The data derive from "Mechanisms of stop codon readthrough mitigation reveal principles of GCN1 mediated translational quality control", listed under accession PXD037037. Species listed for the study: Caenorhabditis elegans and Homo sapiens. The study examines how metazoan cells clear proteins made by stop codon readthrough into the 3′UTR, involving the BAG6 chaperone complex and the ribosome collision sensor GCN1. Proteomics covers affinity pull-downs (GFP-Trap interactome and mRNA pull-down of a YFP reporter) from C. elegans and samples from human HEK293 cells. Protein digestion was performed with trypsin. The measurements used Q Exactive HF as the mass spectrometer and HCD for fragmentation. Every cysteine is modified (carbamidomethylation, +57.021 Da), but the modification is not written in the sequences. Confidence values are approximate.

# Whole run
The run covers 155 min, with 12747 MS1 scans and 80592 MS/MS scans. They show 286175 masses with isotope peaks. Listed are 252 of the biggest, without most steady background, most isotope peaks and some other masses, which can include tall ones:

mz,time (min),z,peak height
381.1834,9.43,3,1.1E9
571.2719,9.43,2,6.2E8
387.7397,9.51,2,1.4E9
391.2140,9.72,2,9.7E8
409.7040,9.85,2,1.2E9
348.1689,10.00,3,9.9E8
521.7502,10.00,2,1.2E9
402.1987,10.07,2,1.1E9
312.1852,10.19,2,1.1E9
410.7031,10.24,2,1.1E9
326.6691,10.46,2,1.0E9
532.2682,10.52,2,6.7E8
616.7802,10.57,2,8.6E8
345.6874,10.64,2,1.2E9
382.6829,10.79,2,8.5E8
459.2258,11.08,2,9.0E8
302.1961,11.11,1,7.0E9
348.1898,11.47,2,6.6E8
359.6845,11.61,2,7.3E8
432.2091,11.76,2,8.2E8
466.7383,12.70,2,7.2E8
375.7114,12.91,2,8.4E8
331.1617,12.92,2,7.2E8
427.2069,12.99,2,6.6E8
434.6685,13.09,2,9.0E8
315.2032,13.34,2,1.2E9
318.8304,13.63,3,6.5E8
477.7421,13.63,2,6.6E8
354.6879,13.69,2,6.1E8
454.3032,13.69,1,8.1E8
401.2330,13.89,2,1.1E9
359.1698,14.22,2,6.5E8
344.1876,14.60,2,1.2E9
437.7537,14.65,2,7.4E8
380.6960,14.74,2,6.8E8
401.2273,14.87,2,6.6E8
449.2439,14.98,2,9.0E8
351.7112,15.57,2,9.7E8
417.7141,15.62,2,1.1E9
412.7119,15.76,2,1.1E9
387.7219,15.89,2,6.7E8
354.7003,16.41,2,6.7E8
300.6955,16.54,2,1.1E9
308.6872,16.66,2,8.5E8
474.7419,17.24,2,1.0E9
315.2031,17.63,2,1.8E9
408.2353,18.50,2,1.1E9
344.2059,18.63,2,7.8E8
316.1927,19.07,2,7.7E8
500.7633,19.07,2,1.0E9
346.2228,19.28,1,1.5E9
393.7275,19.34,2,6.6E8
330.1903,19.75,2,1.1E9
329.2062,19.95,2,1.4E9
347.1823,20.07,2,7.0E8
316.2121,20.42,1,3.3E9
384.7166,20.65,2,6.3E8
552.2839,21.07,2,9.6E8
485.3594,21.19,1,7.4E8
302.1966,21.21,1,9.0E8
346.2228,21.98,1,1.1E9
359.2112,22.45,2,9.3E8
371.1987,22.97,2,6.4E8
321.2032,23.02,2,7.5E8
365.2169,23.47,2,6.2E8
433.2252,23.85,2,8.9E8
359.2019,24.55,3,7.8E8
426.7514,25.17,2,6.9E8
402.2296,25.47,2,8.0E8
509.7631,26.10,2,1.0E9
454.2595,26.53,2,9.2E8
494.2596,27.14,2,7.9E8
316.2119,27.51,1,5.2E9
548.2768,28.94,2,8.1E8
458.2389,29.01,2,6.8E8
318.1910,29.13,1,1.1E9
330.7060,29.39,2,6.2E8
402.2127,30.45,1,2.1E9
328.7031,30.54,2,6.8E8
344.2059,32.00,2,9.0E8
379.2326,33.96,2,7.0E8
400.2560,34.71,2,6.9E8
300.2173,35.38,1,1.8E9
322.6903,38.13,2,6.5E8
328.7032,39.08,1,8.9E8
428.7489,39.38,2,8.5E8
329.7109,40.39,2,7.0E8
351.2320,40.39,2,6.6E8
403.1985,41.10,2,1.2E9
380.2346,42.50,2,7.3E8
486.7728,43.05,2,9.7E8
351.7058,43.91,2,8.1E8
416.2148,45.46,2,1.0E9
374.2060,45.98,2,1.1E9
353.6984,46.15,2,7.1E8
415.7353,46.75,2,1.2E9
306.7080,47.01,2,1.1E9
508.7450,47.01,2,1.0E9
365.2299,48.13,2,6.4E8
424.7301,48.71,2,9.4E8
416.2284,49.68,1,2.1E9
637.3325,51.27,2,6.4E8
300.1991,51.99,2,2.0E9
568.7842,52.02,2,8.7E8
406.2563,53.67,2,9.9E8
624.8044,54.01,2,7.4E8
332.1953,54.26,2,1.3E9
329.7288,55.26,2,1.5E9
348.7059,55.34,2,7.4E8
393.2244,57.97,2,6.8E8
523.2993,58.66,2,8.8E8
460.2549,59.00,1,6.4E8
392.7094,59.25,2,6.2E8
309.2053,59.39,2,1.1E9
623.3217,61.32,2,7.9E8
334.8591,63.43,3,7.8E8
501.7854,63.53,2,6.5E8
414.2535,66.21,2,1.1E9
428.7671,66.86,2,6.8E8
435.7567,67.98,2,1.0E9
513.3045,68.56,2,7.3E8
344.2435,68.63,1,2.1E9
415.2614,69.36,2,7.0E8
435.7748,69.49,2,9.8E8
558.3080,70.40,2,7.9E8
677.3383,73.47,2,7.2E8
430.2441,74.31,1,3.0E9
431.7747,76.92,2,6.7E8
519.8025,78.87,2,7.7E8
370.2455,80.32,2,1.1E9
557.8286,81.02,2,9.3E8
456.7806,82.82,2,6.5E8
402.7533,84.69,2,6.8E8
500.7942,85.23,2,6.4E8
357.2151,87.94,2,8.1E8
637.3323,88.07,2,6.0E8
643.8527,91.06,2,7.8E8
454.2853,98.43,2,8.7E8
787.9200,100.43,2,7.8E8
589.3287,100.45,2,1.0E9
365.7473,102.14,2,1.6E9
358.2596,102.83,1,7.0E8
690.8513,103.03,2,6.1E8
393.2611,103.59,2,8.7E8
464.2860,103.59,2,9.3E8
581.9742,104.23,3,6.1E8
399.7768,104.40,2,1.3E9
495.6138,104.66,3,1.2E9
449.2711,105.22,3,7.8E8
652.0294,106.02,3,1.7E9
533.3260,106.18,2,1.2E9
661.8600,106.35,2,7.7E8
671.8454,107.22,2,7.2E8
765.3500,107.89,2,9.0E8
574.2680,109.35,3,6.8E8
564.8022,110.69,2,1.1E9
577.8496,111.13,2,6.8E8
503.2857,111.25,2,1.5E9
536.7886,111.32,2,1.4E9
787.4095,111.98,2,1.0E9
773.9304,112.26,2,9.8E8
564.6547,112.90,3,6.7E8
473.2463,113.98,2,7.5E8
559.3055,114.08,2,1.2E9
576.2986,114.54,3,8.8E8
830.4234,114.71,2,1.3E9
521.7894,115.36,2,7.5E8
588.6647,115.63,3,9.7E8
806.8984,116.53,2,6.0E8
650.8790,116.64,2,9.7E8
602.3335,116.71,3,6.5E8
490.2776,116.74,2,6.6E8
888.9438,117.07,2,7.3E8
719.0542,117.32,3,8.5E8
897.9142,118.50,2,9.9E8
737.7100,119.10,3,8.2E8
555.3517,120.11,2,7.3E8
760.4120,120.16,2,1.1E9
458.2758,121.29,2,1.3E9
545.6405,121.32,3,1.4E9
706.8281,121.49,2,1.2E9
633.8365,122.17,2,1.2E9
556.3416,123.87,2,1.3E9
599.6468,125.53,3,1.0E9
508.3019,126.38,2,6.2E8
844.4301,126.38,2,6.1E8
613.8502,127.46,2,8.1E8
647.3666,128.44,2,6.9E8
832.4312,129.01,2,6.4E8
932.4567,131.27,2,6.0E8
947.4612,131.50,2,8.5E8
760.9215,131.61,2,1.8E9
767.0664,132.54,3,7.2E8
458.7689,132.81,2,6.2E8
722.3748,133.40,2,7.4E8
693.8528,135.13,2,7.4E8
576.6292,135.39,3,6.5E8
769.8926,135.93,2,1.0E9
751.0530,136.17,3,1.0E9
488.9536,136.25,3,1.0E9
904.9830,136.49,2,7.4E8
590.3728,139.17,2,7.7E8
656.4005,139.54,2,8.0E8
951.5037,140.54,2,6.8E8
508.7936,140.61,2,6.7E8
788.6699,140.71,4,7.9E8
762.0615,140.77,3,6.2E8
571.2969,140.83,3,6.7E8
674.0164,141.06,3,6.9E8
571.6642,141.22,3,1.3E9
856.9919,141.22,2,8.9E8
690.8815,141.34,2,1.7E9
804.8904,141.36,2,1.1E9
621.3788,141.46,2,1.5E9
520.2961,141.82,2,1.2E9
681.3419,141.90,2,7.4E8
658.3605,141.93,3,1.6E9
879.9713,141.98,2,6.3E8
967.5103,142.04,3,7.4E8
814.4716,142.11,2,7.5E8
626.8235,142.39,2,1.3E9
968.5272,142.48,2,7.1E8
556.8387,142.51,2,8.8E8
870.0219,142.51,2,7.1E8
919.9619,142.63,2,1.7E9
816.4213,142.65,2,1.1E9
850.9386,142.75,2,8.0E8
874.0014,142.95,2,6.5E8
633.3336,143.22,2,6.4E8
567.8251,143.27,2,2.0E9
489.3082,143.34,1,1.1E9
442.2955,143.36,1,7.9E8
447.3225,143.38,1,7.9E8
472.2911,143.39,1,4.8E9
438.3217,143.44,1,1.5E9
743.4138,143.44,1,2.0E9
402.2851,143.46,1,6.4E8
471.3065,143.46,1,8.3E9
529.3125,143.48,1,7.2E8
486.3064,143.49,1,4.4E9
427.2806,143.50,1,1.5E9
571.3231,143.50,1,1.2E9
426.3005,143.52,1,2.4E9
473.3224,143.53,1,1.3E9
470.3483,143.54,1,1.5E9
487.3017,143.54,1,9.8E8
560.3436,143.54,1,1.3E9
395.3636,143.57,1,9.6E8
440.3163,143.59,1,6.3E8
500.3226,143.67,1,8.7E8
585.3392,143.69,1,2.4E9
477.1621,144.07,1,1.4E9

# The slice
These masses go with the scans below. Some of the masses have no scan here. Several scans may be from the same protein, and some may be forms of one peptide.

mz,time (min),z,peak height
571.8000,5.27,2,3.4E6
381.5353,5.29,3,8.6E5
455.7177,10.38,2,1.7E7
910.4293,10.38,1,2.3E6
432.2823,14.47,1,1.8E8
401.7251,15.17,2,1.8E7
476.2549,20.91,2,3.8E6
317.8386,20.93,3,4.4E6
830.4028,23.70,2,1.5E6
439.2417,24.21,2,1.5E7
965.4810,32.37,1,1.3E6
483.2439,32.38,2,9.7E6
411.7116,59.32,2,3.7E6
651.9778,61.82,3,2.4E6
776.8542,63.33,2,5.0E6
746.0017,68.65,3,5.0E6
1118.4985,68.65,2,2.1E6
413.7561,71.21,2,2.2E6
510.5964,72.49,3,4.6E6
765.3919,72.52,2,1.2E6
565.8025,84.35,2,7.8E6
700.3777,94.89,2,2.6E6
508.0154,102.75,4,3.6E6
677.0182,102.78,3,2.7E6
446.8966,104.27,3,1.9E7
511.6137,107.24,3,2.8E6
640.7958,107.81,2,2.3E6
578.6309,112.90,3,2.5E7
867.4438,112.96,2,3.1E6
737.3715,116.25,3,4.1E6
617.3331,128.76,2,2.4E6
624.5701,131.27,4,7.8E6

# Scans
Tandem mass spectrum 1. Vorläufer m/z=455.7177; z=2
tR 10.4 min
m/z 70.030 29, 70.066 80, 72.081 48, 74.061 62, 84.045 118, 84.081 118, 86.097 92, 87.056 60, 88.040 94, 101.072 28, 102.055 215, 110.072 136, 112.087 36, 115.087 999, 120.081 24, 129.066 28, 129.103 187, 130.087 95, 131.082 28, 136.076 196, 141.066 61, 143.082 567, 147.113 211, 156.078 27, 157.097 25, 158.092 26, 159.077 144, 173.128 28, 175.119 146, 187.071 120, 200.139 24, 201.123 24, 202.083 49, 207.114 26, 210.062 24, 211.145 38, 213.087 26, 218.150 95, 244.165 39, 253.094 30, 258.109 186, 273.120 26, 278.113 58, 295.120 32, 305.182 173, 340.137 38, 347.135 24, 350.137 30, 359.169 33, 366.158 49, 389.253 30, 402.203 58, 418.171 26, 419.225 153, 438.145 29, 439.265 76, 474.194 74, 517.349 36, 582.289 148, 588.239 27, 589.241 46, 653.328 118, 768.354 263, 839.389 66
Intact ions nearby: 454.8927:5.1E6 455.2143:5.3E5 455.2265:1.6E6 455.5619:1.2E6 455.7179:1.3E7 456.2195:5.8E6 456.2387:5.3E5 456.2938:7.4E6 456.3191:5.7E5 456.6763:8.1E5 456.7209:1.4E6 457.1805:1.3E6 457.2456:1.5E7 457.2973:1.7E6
Proposed sequence: AADAYNSAK, probability 99%
Source protein: Plant Late Embryo Abundant (LEA) related (lea-1, H2FLL1)
Interpreted peaks: {"84.081": "immonium K-NH3", "87.056": "immonium N", "88.040": "immonium D", "115.087": "a2", "129.103": "y1-H2O", "130.087": "y1-NH3", "131.082": "internal SA-CO", "136.076": "immonium Y", "141.066": "internal SA-H2O", "143.082": "b2", "147.113": "y1", "159.077": "internal SA", "187.071": "internal AD", "200.139": "y2-H2O", "201.123": "y2-NH3", "202.083": "internal NS", "218.150": "y2", "258.109": "b3", "273.120": "internal NSA", "278.113": "internal YN", "305.182": "y3", "350.137": "internal DAY", "402.203": "y4-NH3", "419.225": "y4", "474.194": "b5-H2O", "582.289": "y5", "588.239": "b6-H2O", "653.328": "y6", "768.354": "y7", "839.389": "y8"}

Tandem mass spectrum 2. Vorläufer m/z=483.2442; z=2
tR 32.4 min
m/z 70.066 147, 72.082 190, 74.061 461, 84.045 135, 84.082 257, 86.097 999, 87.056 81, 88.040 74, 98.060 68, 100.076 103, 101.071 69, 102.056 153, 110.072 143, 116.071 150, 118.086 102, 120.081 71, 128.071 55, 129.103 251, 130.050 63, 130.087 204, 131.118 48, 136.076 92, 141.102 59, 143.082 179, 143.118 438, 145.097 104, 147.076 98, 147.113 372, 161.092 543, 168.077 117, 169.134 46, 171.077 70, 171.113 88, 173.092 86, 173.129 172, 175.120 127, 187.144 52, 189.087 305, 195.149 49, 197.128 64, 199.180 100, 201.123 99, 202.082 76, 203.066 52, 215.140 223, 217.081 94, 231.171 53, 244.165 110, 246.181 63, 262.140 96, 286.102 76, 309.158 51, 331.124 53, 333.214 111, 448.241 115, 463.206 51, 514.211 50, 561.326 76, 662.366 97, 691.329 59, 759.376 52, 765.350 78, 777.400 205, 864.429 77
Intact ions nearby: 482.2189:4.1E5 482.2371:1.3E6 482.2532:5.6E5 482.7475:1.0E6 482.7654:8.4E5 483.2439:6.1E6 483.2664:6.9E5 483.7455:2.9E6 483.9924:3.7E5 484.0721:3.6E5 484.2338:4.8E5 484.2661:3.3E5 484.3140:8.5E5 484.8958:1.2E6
Proposed sequence: TSDTLDSVK, probability 99%
Source protein: Plant Late Embryo Abundant (LEA) related (lea-1, H2FLL1)
Interpreted peaks: {"72.082": "immonium V", "74.061": "a1", "84.082": "immonium K-NH3", "86.097": "immonium L/I", "88.040": "immonium D", "129.103": "y1-H2O", "130.087": "y1-NH3", "147.113": "y1", "161.092": "a2", "171.077": "b2-H2O", "187.144": "internal TL-CO", "189.087": "b2", "197.128": "internal TL-H2O", "203.066": "internal SD", "215.140": "internal TL", "217.081": "internal DT", "246.181": "y2", "286.102": "b3-H2O", "333.214": "y3", "448.241": "y4", "561.326": "y5", "777.400": "y7", "864.429": "y8"}

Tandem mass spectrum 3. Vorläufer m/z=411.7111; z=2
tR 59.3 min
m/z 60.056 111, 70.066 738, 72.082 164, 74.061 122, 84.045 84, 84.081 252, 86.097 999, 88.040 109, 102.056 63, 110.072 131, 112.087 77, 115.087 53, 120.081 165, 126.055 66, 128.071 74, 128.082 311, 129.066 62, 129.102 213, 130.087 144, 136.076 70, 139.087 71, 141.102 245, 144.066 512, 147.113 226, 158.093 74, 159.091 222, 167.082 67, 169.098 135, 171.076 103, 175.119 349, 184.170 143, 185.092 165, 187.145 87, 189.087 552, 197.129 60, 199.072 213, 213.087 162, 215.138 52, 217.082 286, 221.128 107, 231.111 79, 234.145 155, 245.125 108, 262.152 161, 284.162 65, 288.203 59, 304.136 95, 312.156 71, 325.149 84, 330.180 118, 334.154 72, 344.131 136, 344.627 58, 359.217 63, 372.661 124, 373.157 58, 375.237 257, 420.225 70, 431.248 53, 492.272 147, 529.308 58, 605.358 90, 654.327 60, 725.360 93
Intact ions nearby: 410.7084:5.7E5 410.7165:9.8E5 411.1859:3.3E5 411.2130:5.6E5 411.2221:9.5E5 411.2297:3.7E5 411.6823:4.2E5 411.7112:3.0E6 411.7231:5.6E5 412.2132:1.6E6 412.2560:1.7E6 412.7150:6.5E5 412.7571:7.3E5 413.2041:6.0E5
Proposed sequence: PASFWSK, probability 80%
Source protein: Ufm1-specific protease (odr-8, Q94218), if the peptide is right
Interpreted peaks: {"70.066": "immonium P", "84.081": "immonium K-NH3", "120.081": "immonium F", "129.102": "y1-H2O", "130.087": "y1-NH3", "141.102": "a2", "147.113": "y1", "159.091": "immonium W", "169.098": "b2", "234.145": "y2", "420.225": "y3", "654.327": "y5", "725.360": "y6"}

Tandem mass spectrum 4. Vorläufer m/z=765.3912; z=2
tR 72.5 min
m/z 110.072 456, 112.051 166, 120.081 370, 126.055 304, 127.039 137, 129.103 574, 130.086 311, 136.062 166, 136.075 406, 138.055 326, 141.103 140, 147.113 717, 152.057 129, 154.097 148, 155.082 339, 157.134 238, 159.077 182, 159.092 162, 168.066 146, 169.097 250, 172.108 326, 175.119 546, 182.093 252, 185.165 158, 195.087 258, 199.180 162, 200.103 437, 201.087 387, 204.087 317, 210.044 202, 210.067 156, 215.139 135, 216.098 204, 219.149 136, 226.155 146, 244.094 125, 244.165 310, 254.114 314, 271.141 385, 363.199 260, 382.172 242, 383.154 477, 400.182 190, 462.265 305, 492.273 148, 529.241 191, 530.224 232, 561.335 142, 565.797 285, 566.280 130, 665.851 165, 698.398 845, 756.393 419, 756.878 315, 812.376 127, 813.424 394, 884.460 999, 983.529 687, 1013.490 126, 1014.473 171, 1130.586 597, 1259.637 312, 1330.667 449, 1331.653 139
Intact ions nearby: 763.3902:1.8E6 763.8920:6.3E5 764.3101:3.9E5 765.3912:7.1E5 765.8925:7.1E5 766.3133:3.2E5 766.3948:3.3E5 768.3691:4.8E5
Proposed sequence: QAAEFVADHVVTSR, probability 99%
Source protein: Uncharacterized protein B0035.15 (B0035.15, Q17439)
Interpreted peaks: {"110.072": "immonium H", "120.081": "immonium F", "172.108": "a2", "175.119": "y1", "182.093": "b2-H2O", "200.103": "b2", "201.087": "internal AE", "254.114": "b3-NH3", "271.141": "b3", "363.199": "y3", "382.172": "b4-H2O", "383.154": "b4-NH3", "400.182": "b4", "462.265": "y4", "492.273": "y9^2+", "529.241": "b5-H2O", "530.224": "b5-NH3", "561.335": "y5", "565.797": "y10^2+", "665.851": "y12^2+", "698.398": "y6", "756.393": "precursor-H2O^2+", "756.878": "precursor-NH3^2+", "813.424": "y7", "884.460": "y8", "983.529": "y9", "1130.586": "y10", "1259.637": "y11", "1330.667": "y12"}

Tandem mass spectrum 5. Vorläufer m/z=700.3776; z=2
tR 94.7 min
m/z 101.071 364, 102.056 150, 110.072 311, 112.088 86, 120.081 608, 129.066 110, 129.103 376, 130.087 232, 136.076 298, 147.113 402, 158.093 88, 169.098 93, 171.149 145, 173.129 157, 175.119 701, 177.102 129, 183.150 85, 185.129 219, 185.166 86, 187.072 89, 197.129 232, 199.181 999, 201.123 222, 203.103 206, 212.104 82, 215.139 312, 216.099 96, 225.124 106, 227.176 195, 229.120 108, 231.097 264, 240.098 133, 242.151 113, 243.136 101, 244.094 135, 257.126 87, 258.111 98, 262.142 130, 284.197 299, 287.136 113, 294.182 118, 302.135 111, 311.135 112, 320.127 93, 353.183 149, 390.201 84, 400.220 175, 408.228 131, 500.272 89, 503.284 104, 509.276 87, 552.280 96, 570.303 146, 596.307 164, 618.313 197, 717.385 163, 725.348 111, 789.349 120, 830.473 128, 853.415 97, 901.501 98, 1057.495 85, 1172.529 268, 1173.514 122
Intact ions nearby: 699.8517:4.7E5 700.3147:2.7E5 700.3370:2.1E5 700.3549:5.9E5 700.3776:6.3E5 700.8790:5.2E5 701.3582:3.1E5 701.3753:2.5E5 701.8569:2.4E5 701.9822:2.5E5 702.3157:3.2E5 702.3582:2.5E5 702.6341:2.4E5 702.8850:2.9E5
Proposed sequence: EIQQALVDIQDK, probability 99%
Source protein: Ufm1-specific protease (odr-8, Q94218)
Interpreted peaks: {"101.071": "immonium Q", "102.056": "a1", "129.103": "y1-H2O", "130.087": "y1-NH3", "147.113": "y1", "215.139": "a2", "225.124": "b2-H2O", "243.136": "b2", "262.142": "y2", "284.197": "internal ALV", "353.183": "b3-H2O", "390.201": "y3", "503.284": "y4", "552.280": "b5-H2O", "570.303": "y10-H2O^2+", "618.313": "y5", "717.385": "y6", "830.473": "y7", "901.501": "y8"}

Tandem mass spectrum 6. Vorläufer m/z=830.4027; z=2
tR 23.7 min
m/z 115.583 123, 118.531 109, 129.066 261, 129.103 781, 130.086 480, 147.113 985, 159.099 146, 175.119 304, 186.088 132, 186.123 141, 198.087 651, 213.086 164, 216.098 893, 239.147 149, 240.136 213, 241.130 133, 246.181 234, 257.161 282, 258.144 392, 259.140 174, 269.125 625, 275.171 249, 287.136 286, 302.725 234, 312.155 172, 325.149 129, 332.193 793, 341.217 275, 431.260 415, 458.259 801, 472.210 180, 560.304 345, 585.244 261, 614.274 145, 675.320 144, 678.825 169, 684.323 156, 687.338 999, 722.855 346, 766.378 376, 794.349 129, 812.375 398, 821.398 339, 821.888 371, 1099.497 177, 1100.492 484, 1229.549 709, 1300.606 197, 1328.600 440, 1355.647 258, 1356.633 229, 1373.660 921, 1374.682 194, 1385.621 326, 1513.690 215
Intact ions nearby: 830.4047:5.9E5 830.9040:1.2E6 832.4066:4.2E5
Proposed sequence: GASAPAASRSEDEVGQK, probability 99%
Source protein: MICOS complex subunit Mic10 (F54A3.5, Q9N4K0)
Interpreted peaks: {"129.066": "b2", "129.103": "y1-H2O", "130.086": "y1-NH3", "147.113": "y1", "186.088": "internal GQ", "198.087": "b3-H2O", "216.098": "b3", "240.136": "internal APA", "257.161": "y2-H2O", "258.144": "y2-NH3", "259.140": "a4", "269.125": "b4-H2O", "275.171": "y2", "287.136": "b4", "332.193": "y3", "431.260": "y4", "560.304": "y5", "675.320": "y6", "678.825": "y13-NH3^2+", "684.323": "b15-H2O^2+", "687.338": "y13^2+", "722.855": "y14^2+", "766.378": "y15^2+", "821.398": "precursor-H2O^2+", "821.888": "precursor-NH3^2+", "1100.492": "b12", "1229.549": "b13", "1300.606": "a14", "1328.600": "b14", "1355.647": "y13-H2O", "1356.633": "y13-NH3", "1373.660": "y13", "1385.621": "b15", "1513.690": "b16"}

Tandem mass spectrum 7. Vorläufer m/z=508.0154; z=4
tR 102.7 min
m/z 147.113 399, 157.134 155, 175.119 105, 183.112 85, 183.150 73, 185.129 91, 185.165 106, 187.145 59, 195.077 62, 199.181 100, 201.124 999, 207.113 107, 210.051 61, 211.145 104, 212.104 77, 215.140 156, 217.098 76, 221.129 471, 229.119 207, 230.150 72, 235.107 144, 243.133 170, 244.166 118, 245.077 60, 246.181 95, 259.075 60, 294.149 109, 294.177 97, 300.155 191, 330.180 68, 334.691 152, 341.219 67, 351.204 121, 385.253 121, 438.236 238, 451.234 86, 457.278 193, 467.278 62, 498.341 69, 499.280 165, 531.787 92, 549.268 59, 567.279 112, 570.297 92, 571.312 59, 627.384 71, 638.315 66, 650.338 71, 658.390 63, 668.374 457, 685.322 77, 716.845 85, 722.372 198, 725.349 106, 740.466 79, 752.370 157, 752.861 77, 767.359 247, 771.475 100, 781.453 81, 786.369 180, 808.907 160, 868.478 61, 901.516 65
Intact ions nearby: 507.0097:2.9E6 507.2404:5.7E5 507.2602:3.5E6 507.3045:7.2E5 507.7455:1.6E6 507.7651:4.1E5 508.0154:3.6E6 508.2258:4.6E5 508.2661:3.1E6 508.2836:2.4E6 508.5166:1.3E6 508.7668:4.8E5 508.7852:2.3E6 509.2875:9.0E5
Proposed sequence: LADILAHRGDLESAESGFK, probability 99%
Source protein: TPR_REGION domain-containing protein (ddl-3, Q9XW00)
Interpreted peaks: {"147.113": "y1", "157.134": "a2", "185.129": "b2", "300.155": "b3", "351.204": "y3", "438.236": "y4", "531.787": "b10^2+", "549.268": "y5-H2O", "567.279": "y5", "638.315": "y6", "716.845": "y13^2+", "725.349": "y7", "752.370": "y14^2+", "808.907": "y15^2+"}

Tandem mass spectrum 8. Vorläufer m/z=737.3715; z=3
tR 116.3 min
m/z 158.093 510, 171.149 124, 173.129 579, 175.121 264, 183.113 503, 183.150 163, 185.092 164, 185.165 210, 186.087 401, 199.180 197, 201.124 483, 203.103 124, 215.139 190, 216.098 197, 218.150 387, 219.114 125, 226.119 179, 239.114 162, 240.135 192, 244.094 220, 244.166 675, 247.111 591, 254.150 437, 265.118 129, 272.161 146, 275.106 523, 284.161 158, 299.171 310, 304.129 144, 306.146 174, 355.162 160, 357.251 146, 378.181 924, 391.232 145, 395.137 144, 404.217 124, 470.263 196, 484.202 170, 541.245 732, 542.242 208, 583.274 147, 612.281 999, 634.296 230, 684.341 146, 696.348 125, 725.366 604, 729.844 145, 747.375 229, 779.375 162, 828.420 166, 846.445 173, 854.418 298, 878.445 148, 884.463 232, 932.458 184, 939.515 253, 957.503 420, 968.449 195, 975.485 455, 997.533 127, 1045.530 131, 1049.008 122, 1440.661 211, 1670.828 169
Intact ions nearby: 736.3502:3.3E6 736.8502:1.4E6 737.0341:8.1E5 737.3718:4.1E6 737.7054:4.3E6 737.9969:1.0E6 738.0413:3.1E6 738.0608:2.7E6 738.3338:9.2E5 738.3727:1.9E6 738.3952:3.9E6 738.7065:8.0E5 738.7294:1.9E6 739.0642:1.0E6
Proposed sequence: LSAFLTHGGLGSTNELAYCAK, probability 99%
Source protein: UDP-glucuronosyltransferase (ugt-26, H2KYQ0)
Interpreted peaks: {"173.129": "a2", "183.113": "b2-H2O", "201.124": "b2", "215.139": "internal LT", "216.098": "internal TN", "218.150": "y2", "219.114": "internal AF", "239.114": "internal TH", "244.094": "internal NE", "244.166": "a3", "254.150": "b3-H2O", "272.161": "b3", "306.146": "internal SAF", "378.181": "y3", "395.137": "internal AYC", "541.245": "y4", "612.281": "y5", "725.366": "y6", "884.463": "b9", "968.449": "y8", "1049.008": "y20^2+"}

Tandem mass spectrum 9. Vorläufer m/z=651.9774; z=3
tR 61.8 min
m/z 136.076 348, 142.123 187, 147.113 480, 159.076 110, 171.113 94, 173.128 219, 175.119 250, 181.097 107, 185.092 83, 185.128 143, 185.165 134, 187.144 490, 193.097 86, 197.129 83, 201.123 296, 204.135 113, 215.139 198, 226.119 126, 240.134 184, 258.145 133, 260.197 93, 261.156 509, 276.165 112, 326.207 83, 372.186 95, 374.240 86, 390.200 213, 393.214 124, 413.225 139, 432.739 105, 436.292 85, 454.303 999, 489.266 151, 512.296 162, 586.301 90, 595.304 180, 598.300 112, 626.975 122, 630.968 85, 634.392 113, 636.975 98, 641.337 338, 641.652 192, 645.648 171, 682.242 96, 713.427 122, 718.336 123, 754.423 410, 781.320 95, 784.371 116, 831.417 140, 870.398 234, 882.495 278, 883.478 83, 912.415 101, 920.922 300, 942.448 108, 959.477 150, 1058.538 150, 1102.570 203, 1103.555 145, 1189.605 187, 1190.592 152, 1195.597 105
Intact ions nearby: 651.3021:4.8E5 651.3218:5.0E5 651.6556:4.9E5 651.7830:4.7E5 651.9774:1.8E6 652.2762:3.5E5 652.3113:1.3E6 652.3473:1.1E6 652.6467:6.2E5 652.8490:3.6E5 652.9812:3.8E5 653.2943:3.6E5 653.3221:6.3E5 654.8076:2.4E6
Proposed sequence: ITGDNEEHVQLNDVEGGK, probability 99%
Source protein: Serine incorporator (CELE_R11H6.2, O45719)
Interpreted peaks: {"147.113": "y1", "187.144": "a2", "197.129": "b2-H2O", "204.135": "y2", "215.139": "b2", "261.156": "y3", "372.186": "y4-H2O", "390.200": "y4", "489.266": "y5", "598.300": "y11^2+", "718.336": "y7", "784.371": "y14^2+", "831.417": "y8", "870.398": "y16^2+", "912.415": "y17-NH3^2+", "920.922": "y17^2+", "942.448": "y9-NH3", "959.477": "y9", "1058.538": "y10", "1195.597": "y11"}

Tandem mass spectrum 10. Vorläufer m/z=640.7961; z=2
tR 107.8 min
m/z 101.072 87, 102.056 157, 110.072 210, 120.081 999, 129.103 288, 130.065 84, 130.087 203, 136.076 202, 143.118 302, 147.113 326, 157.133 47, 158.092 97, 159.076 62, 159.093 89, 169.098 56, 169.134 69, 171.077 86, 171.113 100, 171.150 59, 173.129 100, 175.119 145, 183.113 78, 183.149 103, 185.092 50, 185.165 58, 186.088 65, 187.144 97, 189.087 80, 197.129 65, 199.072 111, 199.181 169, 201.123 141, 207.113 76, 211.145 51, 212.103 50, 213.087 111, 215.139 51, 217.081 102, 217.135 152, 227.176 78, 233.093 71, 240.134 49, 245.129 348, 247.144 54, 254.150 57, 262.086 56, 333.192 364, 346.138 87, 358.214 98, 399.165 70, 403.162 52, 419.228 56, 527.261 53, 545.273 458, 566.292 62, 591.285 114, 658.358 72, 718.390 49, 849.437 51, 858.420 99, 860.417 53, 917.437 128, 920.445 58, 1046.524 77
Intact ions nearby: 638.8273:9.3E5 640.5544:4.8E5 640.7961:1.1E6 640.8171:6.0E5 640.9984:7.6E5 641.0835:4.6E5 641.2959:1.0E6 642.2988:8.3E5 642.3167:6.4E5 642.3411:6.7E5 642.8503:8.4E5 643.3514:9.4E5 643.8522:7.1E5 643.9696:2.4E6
Proposed sequence: ESFGSDIPDWK, probability 99%
Source protein: UDP-glucuronosyltransferase (ugt-26, H2KYQ0)
Interpreted peaks: {"102.056": "a1", "120.081": "immonium F", "129.103": "y1-H2O", "130.087": "y1-NH3", "147.113": "y1", "159.093": "immonium W", "183.149": "internal IP-CO", "185.092": "internal PD-CO", "189.087": "a2", "199.072": "b2-H2O", "211.145": "internal IP", "213.087": "internal PD", "217.081": "b2", "333.192": "y2", "346.138": "b3-H2O", "399.165": "internal PDW", "403.162": "b4-H2O", "527.261": "y4-H2O", "545.273": "y4", "658.358": "y5", "860.417": "y7", "917.437": "y8"}

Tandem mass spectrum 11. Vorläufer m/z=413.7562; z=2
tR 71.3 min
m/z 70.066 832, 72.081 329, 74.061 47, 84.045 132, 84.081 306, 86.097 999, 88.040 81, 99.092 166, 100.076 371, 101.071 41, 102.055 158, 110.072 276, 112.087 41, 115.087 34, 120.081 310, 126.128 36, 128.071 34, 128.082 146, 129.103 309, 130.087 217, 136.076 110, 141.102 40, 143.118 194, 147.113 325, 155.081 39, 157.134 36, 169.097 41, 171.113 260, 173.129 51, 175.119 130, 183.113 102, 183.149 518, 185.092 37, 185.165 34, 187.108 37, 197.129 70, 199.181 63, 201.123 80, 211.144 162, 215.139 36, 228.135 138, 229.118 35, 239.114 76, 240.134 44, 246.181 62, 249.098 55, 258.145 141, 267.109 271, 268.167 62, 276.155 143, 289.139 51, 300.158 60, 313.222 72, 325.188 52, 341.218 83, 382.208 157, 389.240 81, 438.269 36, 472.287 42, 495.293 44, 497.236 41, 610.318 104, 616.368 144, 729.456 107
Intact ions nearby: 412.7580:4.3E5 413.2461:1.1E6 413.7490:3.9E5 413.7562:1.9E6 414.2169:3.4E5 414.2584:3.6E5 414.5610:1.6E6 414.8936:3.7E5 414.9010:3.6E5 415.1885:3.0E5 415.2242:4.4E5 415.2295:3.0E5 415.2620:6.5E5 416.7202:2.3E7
Proposed sequence: PLGGILEK, probability 99%
Source protein: Lissencephaly-1 homolog (lis-1, Q9NDC9)
Interpreted peaks: {"70.066": "immonium P", "84.045": "immonium E-H2O", "84.081": "immonium K-NH3", "86.097": "immonium L/I", "102.055": "immonium E", "129.103": "y1-H2O", "130.087": "y1-NH3", "143.118": "internal LG-CO", "147.113": "y1", "171.113": "internal LG", "183.149": "a2", "211.144": "b2", "228.135": "internal LGG", "258.145": "y2-H2O", "268.167": "b3", "276.155": "y2", "325.188": "b4", "341.218": "internal LGGI", "389.240": "y3", "438.269": "b5", "616.368": "y6", "729.456": "y7"}

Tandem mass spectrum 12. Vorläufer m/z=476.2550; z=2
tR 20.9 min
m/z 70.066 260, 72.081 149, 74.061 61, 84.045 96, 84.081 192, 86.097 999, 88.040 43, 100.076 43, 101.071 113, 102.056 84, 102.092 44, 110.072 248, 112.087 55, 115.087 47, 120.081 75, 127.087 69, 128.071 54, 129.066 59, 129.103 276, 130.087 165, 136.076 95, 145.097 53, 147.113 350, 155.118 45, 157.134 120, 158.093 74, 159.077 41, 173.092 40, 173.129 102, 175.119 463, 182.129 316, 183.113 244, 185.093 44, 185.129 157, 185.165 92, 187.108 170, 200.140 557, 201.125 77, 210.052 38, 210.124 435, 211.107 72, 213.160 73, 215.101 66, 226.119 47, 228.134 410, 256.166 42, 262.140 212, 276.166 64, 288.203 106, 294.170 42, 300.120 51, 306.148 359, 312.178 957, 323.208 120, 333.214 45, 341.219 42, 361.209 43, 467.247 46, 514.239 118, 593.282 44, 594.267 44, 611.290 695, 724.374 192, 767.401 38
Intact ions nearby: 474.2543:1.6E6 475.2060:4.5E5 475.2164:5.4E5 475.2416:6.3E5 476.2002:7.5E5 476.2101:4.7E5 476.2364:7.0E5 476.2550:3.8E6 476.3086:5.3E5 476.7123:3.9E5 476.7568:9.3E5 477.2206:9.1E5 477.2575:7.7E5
Proposed sequence: QVIPSDHR, probability 95%
Source protein: Multifunctional fusion protein (alh-6, G5EC31)
Interpreted peaks: {"70.066": "immonium P", "72.081": "immonium V", "84.045": "immonium Q-NH3", "86.097": "immonium L/I", "88.040": "immonium D", "101.071": "a1", "110.072": "immonium H", "112.087": "immonium R-NH3", "158.093": "y1-NH3", "175.119": "y1", "185.093": "internal PS", "185.165": "internal VI-CO", "200.140": "a2", "210.124": "b2-H2O", "211.107": "b2-NH3", "213.160": "internal VI", "228.134": "b2", "294.170": "y2-H2O", "300.120": "internal PSD", "306.148": "y5^2+", "312.178": "y2", "323.208": "b3-H2O", "341.219": "b3", "467.247": "precursor-H2O^2+", "514.239": "y4", "593.282": "y5-H2O", "594.267": "y5-NH3", "611.290": "y5", "724.374": "y6"}

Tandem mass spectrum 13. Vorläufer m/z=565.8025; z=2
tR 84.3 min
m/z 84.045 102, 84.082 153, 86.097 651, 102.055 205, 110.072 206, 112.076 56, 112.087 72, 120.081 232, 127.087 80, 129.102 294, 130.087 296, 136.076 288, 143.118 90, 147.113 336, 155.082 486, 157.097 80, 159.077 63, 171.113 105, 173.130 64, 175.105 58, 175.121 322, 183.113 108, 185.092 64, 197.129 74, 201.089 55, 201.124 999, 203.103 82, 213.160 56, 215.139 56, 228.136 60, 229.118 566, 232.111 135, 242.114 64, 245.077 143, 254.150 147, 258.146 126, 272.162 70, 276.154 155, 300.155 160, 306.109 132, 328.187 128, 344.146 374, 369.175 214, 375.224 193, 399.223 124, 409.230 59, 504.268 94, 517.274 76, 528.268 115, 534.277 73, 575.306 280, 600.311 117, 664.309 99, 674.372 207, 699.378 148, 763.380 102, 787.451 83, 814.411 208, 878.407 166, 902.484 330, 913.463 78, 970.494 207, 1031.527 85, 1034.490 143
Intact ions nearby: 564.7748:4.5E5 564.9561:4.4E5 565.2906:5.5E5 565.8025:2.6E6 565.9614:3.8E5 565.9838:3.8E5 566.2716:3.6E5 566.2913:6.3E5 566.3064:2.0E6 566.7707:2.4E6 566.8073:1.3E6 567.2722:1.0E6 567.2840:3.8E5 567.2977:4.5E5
Proposed sequence: VEDIVAEVEK, probability 99%
Source protein: Plant Late Embryo Abundant (LEA) related (lea-1, H2FLL1)
Interpreted peaks: {"84.045": "immonium E-H2O", "84.082": "immonium K-NH3", "86.097": "immonium L/I", "102.055": "immonium E", "129.102": "y1-H2O", "130.087": "y1-NH3", "143.118": "internal VA-CO", "147.113": "y1", "171.113": "internal VA", "201.124": "a2", "213.160": "internal IV", "229.118": "b2", "245.077": "internal ED", "258.146": "y2-H2O", "276.154": "y2", "300.155": "internal VAE", "328.187": "internal DIV", "344.146": "b3", "375.224": "y3", "399.223": "internal DIVA", "504.268": "y4", "575.306": "y5", "674.372": "y6", "787.451": "y7", "902.484": "y8", "1031.527": "y9"}

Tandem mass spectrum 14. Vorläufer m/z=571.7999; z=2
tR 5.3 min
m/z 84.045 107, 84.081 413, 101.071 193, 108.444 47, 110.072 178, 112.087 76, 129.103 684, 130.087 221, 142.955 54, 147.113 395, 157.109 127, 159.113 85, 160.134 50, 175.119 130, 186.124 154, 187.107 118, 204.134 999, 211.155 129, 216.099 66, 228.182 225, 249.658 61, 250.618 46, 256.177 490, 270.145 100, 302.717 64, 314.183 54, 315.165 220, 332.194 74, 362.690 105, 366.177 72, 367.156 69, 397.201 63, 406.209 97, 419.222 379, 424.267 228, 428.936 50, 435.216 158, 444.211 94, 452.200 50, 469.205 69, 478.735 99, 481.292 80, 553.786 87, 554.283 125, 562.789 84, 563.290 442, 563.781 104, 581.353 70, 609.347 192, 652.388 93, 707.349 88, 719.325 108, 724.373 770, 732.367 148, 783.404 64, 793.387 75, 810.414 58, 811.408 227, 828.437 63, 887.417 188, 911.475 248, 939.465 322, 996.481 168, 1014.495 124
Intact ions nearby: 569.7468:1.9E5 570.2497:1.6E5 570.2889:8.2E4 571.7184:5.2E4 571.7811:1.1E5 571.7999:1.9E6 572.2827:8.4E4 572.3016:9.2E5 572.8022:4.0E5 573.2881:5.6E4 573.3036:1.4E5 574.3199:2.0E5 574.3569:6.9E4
Proposed sequence: RVPAGQDSQGK, probability 99%
Source protein: MICOS complex subunit Mic10 (F54A3.5, Q9N4K0)
Interpreted peaks: {"84.045": "immonium Q-NH3", "84.081": "immonium K-NH3", "101.071": "immonium Q", "112.087": "immonium R-NH3", "129.103": "y1-H2O", "130.087": "y1-NH3", "147.113": "y1", "186.124": "y2-H2O", "187.107": "y2-NH3", "204.134": "y2", "216.099": "internal SQ", "228.182": "a2", "256.177": "b2", "314.183": "y3-H2O", "315.165": "y3-NH3", "332.194": "y3", "362.690": "b7^2+", "397.201": "b8-H2O^2+", "406.209": "b8^2+", "419.222": "y4", "424.267": "b4", "435.216": "y9-H2O^2+", "444.211": "y9^2+", "469.205": "internal PAGQD", "481.292": "b5", "562.789": "precursor-H2O^2+", "563.290": "precursor-NH3^2+", "581.353": "a6", "609.347": "b6", "707.349": "b7-NH3", "719.325": "y7", "724.373": "b7", "793.387": "b8-H2O", "811.408": "b8", "887.417": "y9", "911.475": "a9", "939.465": "b9", "996.481": "b10"}

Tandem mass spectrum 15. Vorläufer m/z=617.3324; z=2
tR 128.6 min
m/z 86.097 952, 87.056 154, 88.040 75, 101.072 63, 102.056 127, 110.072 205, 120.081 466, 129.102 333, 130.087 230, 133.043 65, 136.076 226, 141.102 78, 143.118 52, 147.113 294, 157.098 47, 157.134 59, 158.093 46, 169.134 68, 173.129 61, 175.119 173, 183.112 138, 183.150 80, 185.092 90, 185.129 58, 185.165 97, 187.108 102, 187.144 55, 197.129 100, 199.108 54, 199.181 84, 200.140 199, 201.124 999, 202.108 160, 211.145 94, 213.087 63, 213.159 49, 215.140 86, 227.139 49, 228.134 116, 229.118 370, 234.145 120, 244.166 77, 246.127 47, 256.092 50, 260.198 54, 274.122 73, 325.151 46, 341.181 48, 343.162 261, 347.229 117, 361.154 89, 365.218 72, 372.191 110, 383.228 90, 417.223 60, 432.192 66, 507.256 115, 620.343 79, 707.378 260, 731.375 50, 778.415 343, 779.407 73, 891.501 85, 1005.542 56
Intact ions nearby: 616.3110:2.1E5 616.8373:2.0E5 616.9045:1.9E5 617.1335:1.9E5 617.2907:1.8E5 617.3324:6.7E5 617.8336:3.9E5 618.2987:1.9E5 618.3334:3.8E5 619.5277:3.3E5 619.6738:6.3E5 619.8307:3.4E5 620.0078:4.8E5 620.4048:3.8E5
Proposed sequence: DLNLASLCISK, probability 99%
Source protein: Vacuolar ATPase assembly protein VMA22 (CELE_F02E9.1, O01314)
Interpreted peaks: {"86.097": "immonium L/I", "87.056": "immonium N", "88.040": "a1", "129.102": "y1-H2O", "130.087": "y1-NH3", "133.043": "immonium C(cam)", "147.113": "y1", "157.134": "internal LA-CO", "185.129": "internal LA", "200.140": "internal LN-CO", "201.124": "a2", "228.134": "internal LN", "229.118": "b2", "234.145": "y2", "246.127": "internal LC-CO", "274.122": "internal LC", "325.151": "b3-H2O", "343.162": "b3", "347.229": "y3", "361.154": "internal SLC", "432.192": "internal ASLC", "507.256": "y4", "620.343": "y5", "707.378": "y6", "778.415": "y7", "891.501": "y8", "1005.542": "y9"}

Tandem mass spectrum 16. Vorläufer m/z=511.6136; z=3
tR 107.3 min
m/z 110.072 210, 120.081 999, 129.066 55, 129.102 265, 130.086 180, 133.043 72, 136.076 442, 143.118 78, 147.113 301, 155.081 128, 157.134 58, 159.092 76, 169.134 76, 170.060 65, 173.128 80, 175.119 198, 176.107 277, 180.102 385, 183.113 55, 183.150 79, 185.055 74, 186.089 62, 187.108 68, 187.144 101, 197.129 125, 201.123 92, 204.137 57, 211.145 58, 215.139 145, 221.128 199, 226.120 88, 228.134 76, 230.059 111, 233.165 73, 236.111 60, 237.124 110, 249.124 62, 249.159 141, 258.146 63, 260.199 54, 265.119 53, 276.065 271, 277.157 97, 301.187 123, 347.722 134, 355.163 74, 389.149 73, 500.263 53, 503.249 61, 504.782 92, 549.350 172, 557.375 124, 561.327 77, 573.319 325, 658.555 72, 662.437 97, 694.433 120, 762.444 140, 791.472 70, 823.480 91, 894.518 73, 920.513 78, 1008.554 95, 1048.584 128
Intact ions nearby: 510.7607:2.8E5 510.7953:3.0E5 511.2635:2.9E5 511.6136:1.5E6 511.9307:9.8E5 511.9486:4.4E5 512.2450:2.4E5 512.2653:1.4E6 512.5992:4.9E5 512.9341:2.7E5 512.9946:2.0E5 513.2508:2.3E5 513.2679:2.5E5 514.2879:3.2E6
Proposed sequence: FTYLNAEHGLVIR, probability 99%
Source protein: Ufm1-specific protease (odr-8, Q94218)
Interpreted peaks: {"110.072": "immonium H", "120.081": "immonium F", "136.076": "immonium Y", "175.119": "y1", "221.128": "a2", "249.124": "b2", "347.722": "y6^2+", "504.782": "y9^2+", "557.375": "y5", "561.327": "y10^2+", "694.433": "y6", "823.480": "y7", "894.518": "y8", "1008.554": "y9"}

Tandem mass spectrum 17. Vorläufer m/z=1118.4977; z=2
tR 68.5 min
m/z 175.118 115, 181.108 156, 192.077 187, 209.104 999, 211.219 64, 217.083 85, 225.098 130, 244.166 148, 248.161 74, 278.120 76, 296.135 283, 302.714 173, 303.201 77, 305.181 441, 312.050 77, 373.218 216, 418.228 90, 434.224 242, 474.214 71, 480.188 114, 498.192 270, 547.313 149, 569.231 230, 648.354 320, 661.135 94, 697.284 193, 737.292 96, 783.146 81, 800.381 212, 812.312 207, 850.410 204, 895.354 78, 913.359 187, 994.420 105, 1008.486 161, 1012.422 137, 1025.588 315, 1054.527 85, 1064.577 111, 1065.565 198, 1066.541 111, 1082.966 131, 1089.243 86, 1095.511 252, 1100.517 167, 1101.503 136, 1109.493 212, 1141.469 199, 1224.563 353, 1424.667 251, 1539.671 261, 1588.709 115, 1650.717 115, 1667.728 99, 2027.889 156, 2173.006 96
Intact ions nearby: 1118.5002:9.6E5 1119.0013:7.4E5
Proposed sequence: AHSSDAQDTVESSASDTLESAK, probability 99%
Source protein: Plant Late Embryo Abundant (LEA) related (lea-1, H2FLL1)
Interpreted peaks: {"181.108": "a2", "209.104": "b2", "217.083": "internal DT", "225.098": "internal HS", "278.120": "b3-H2O", "296.135": "b3", "305.181": "y3", "434.224": "y4", "480.188": "b5-H2O", "498.192": "b5", "547.313": "y5", "569.231": "b6", "648.354": "y6", "697.284": "b7", "737.292": "b15^2+", "812.312": "b8", "850.410": "y8", "895.354": "b9-H2O", "913.359": "b9", "994.420": "b10-H2O", "1008.486": "y10", "1012.422": "b10", "1082.966": "y21^2+", "1095.511": "y11", "1109.493": "precursor-H2O^2+", "1141.469": "b11", "1224.563": "y12", "1424.667": "y14", "1539.671": "y15", "1650.717": "y16-NH3", "1667.728": "y16", "2027.889": "y20"}

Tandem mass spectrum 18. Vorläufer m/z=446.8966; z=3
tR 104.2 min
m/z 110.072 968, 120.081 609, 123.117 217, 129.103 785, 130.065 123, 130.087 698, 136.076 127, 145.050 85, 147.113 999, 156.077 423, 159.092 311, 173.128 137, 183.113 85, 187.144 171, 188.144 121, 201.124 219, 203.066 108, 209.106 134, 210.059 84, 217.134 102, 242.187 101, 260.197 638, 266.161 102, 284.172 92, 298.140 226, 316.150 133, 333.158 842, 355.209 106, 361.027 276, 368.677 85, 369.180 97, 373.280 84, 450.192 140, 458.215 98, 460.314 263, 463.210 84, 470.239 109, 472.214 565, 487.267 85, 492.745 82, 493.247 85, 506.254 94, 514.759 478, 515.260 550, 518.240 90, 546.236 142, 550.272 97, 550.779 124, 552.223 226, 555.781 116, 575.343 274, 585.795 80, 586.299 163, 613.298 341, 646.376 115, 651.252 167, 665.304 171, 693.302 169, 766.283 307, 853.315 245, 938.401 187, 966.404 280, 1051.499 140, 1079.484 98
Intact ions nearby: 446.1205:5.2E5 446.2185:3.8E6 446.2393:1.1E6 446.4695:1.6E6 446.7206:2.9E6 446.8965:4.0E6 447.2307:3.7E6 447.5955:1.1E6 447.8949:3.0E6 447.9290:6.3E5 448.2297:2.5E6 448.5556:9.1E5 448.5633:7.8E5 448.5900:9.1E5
Proposed sequence: unidentified

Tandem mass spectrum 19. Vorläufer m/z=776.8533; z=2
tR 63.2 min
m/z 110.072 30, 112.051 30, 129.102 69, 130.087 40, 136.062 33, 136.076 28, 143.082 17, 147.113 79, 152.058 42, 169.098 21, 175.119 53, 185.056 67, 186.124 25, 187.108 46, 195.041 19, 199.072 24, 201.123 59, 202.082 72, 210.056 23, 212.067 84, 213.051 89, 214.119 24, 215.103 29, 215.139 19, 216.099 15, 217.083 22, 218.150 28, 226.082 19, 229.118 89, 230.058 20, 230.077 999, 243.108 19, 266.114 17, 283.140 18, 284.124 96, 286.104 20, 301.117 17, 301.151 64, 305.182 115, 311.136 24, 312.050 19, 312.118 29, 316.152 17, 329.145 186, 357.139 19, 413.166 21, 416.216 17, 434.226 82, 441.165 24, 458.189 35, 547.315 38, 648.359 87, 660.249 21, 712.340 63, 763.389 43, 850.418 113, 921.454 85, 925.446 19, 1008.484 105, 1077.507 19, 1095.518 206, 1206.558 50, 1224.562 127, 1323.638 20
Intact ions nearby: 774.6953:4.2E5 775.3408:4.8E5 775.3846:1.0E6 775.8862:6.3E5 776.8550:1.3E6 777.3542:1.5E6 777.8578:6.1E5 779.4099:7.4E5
Proposed sequence: DNVESSASDTLESAK, probability 99%
Source protein: a variant or close relative of Plant Late Embryo Abundant (LEA) related (lea-1, H2FLL1)
Interpreted peaks: {"129.102": "y1-H2O", "130.087": "y1-NH3", "147.113": "y1", "186.124": "internal NV-CO", "199.072": "internal ES-H2O", "201.123": "y2-NH3", "202.082": "a2", "212.067": "b2-H2O", "213.051": "b2-NH3", "214.119": "internal NV", "215.139": "internal TL", "217.083": "internal ES", "218.150": "y2", "229.118": "internal VE", "230.077": "b2", "301.151": "a3", "305.182": "y3", "311.136": "b3-H2O", "312.118": "b3-NH3", "316.152": "internal VES", "329.145": "b3", "416.216": "y4-H2O", "434.226": "y4", "441.165": "b4-NH3", "458.189": "b4", "547.315": "y5", "648.359": "y6", "763.389": "y7", "850.418": "y8", "921.454": "y9", "1008.484": "y10", "1077.507": "y11-H2O", "1095.518": "y11", "1206.558": "y12-H2O", "1224.562": "y12", "1323.638": "y13"}

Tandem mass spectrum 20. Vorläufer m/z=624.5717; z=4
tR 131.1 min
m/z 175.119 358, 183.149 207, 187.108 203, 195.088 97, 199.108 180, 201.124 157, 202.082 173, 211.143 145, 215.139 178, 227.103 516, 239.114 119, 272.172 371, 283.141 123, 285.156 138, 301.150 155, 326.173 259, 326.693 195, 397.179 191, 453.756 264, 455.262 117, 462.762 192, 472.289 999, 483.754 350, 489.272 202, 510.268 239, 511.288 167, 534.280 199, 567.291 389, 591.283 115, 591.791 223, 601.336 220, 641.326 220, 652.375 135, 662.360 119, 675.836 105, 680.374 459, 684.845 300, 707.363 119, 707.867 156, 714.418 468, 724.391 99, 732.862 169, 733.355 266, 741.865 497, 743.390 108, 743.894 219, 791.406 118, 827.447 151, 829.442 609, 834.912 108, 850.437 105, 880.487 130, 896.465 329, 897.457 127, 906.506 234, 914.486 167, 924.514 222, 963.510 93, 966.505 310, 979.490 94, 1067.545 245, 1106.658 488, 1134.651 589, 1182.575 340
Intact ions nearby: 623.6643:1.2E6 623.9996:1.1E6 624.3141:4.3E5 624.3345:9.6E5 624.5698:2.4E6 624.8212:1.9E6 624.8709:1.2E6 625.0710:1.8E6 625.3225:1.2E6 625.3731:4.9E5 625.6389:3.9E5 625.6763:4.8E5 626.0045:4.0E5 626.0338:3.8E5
Proposed sequence: TTHGIGLFSVNSVDTHDLEPSIR, probability 99%
Source protein: Vacuolar ATPase assembly protein VMA22 (CELE_F02E9.1, O01314)
Interpreted peaks: {"175.119": "y1", "187.108": "internal SV", "195.088": "internal HG", "199.108": "internal EP-CO", "201.124": "internal SI", "202.082": "internal NS", "227.103": "internal EP", "239.114": "internal TH", "283.141": "internal SVN-H2O", "301.150": "internal SVN", "397.179": "b4", "455.262": "y4-NH3", "472.289": "y4", "483.754": "y8^2+", "510.268": "b5", "534.280": "y9^2+", "567.291": "b6", "591.791": "y10^2+", "601.336": "y5", "641.326": "y11^2+", "652.375": "a7", "662.360": "b7-H2O", "675.836": "y12-H2O^2+", "680.374": "b7", "684.845": "y12^2+", "714.418": "y6", "732.862": "y13-H2O^2+", "733.355": "y13-NH3^2+", "741.865": "y13^2+", "791.406": "y14^2+", "827.447": "b8", "829.442": "y7", "834.912": "y15^2+", "896.465": "b9-H2O", "914.486": "b9", "966.505": "y8", "1067.545": "y9", "1182.575": "y10"}

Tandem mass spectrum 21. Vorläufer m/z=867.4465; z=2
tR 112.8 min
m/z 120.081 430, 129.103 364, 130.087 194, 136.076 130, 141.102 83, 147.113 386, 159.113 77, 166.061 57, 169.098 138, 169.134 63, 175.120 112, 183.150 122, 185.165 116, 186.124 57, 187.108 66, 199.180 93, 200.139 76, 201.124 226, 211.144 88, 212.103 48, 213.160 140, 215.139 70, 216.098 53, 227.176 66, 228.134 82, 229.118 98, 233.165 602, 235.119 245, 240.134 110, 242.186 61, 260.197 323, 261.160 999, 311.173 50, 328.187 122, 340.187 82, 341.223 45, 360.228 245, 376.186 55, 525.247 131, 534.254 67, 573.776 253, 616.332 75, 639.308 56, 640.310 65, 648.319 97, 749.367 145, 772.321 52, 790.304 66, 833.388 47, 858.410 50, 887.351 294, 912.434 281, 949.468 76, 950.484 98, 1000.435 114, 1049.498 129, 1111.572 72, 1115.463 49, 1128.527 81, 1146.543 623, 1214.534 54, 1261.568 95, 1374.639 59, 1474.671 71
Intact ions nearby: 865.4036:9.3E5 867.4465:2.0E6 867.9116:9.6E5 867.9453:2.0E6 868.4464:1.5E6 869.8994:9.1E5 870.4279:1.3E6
Proposed sequence: FLVLDPHYTGSEDIK, probability 99%
Source protein: Ufm1-specific protease (odr-8, Q94218)
Interpreted peaks: {"120.081": "immonium F", "129.103": "y1-H2O", "130.087": "y1-NH3", "136.076": "immonium Y", "147.113": "y1", "185.165": "internal LV-CO", "201.124": "internal LD-CO", "213.160": "internal LV", "229.118": "internal LD", "233.165": "a2", "235.119": "internal PH", "242.186": "y2-H2O", "260.197": "y2", "261.160": "b2", "328.187": "internal VLD", "360.228": "b3", "525.247": "y9^2+", "573.776": "y10^2+", "648.319": "y6", "749.367": "y7", "912.434": "y8", "1049.498": "y9", "1128.527": "y10-H2O", "1146.543": "y10", "1261.568": "y11", "1374.639": "y12", "1474.671": "b13"}

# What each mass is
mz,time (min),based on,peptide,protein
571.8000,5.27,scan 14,RVPAGQDSQGK,F54A3.5
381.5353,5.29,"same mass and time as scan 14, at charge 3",RVPAGQDSQGK,F54A3.5
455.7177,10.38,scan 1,AADAYNSAK,lea-1
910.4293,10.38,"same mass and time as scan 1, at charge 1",AADAYNSAK,lea-1
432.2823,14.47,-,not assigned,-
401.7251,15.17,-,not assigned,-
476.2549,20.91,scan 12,QVIPSDHR,alh-6
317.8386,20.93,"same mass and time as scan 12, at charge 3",QVIPSDHR,alh-6
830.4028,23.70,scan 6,GASAPAASRSEDEVGQK,F54A3.5
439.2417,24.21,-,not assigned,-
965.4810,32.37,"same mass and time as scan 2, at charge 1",TSDTLDSVK,lea-1
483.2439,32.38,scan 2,TSDTLDSVK,lea-1
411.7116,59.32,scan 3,PASFWSK (uncertain),"odr-8, if the peptide is right"
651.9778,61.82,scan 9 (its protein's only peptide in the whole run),ITGDNEEHVQLNDVEGGK,Serine incorporator (O45719) (rests on one peptide)
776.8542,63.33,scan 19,DNVESSASDTLESAK,a variant or close relative of lea-1
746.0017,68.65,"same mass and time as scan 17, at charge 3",AHSSDAQDTVESSASDTLESAK,lea-1
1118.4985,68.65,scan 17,AHSSDAQDTVESSASDTLESAK,lea-1
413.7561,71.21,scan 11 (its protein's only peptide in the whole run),PLGGILEK,lis-1 (rests on one peptide)
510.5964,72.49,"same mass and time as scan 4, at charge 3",QAAEFVADHVVTSR,B0035.15
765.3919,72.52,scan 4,QAAEFVADHVVTSR,B0035.15
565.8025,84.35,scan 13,VEDIVAEVEK,lea-1
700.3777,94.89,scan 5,EIQQALVDIQDK,odr-8
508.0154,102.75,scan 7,LADILAHRGDLESAESGFK,ddl-3
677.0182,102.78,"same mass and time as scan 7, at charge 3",LADILAHRGDLESAESGFK,ddl-3
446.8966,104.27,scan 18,not assigned,-
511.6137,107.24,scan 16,FTYLNAEHGLVIR,odr-8
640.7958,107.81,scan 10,ESFGSDIPDWK,ugt-26
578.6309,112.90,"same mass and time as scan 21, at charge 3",FLVLDPHYTGSEDIK,odr-8
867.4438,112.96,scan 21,FLVLDPHYTGSEDIK,odr-8
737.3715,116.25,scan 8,LSAFLTHGGLGSTNELAYCAK,ugt-26
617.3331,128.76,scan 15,DLNLASLCISK,Vacuolar ATPase assembly protein VMA22 (O01314)
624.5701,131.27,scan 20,TTHGIGLFSVNSVDTHDLEPSIR,Vacuolar ATPase assembly protein VMA22 (O01314)

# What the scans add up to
- Scans 1, 2, 13, 17 and 19: 5 peptides of Plant Late Embryo Abundant (LEA) related (lea-1, H2FLL1) or of its close relatives.
- Scans 5, 16 and 21: 3 peptides of Ufm1-specific protease (odr-8, Q94218). These scans cover residues 187-199, 448-459 and 541-555 of its 589 residues. Scan 3 may belong here too.
- Scans 6 and 14: 2 peptides of MICOS complex subunit Mic10 (F54A3.5, Q9N4K0). These scans cover residues 4-20 and 83-93 of its 105 residues.
- Scans 8 and 10: 2 peptides of UDP-glucuronosyltransferase (ugt-26, H2KYQ0). These scans cover residues 234-244 and 372-392 of its 529 residues.
- Scans 15 and 20: 2 peptides of Vacuolar ATPase assembly protein VMA22 (CELE_F02E9.1, O01314). These scans cover residues 17-27 and 30-52 of its 154 residues.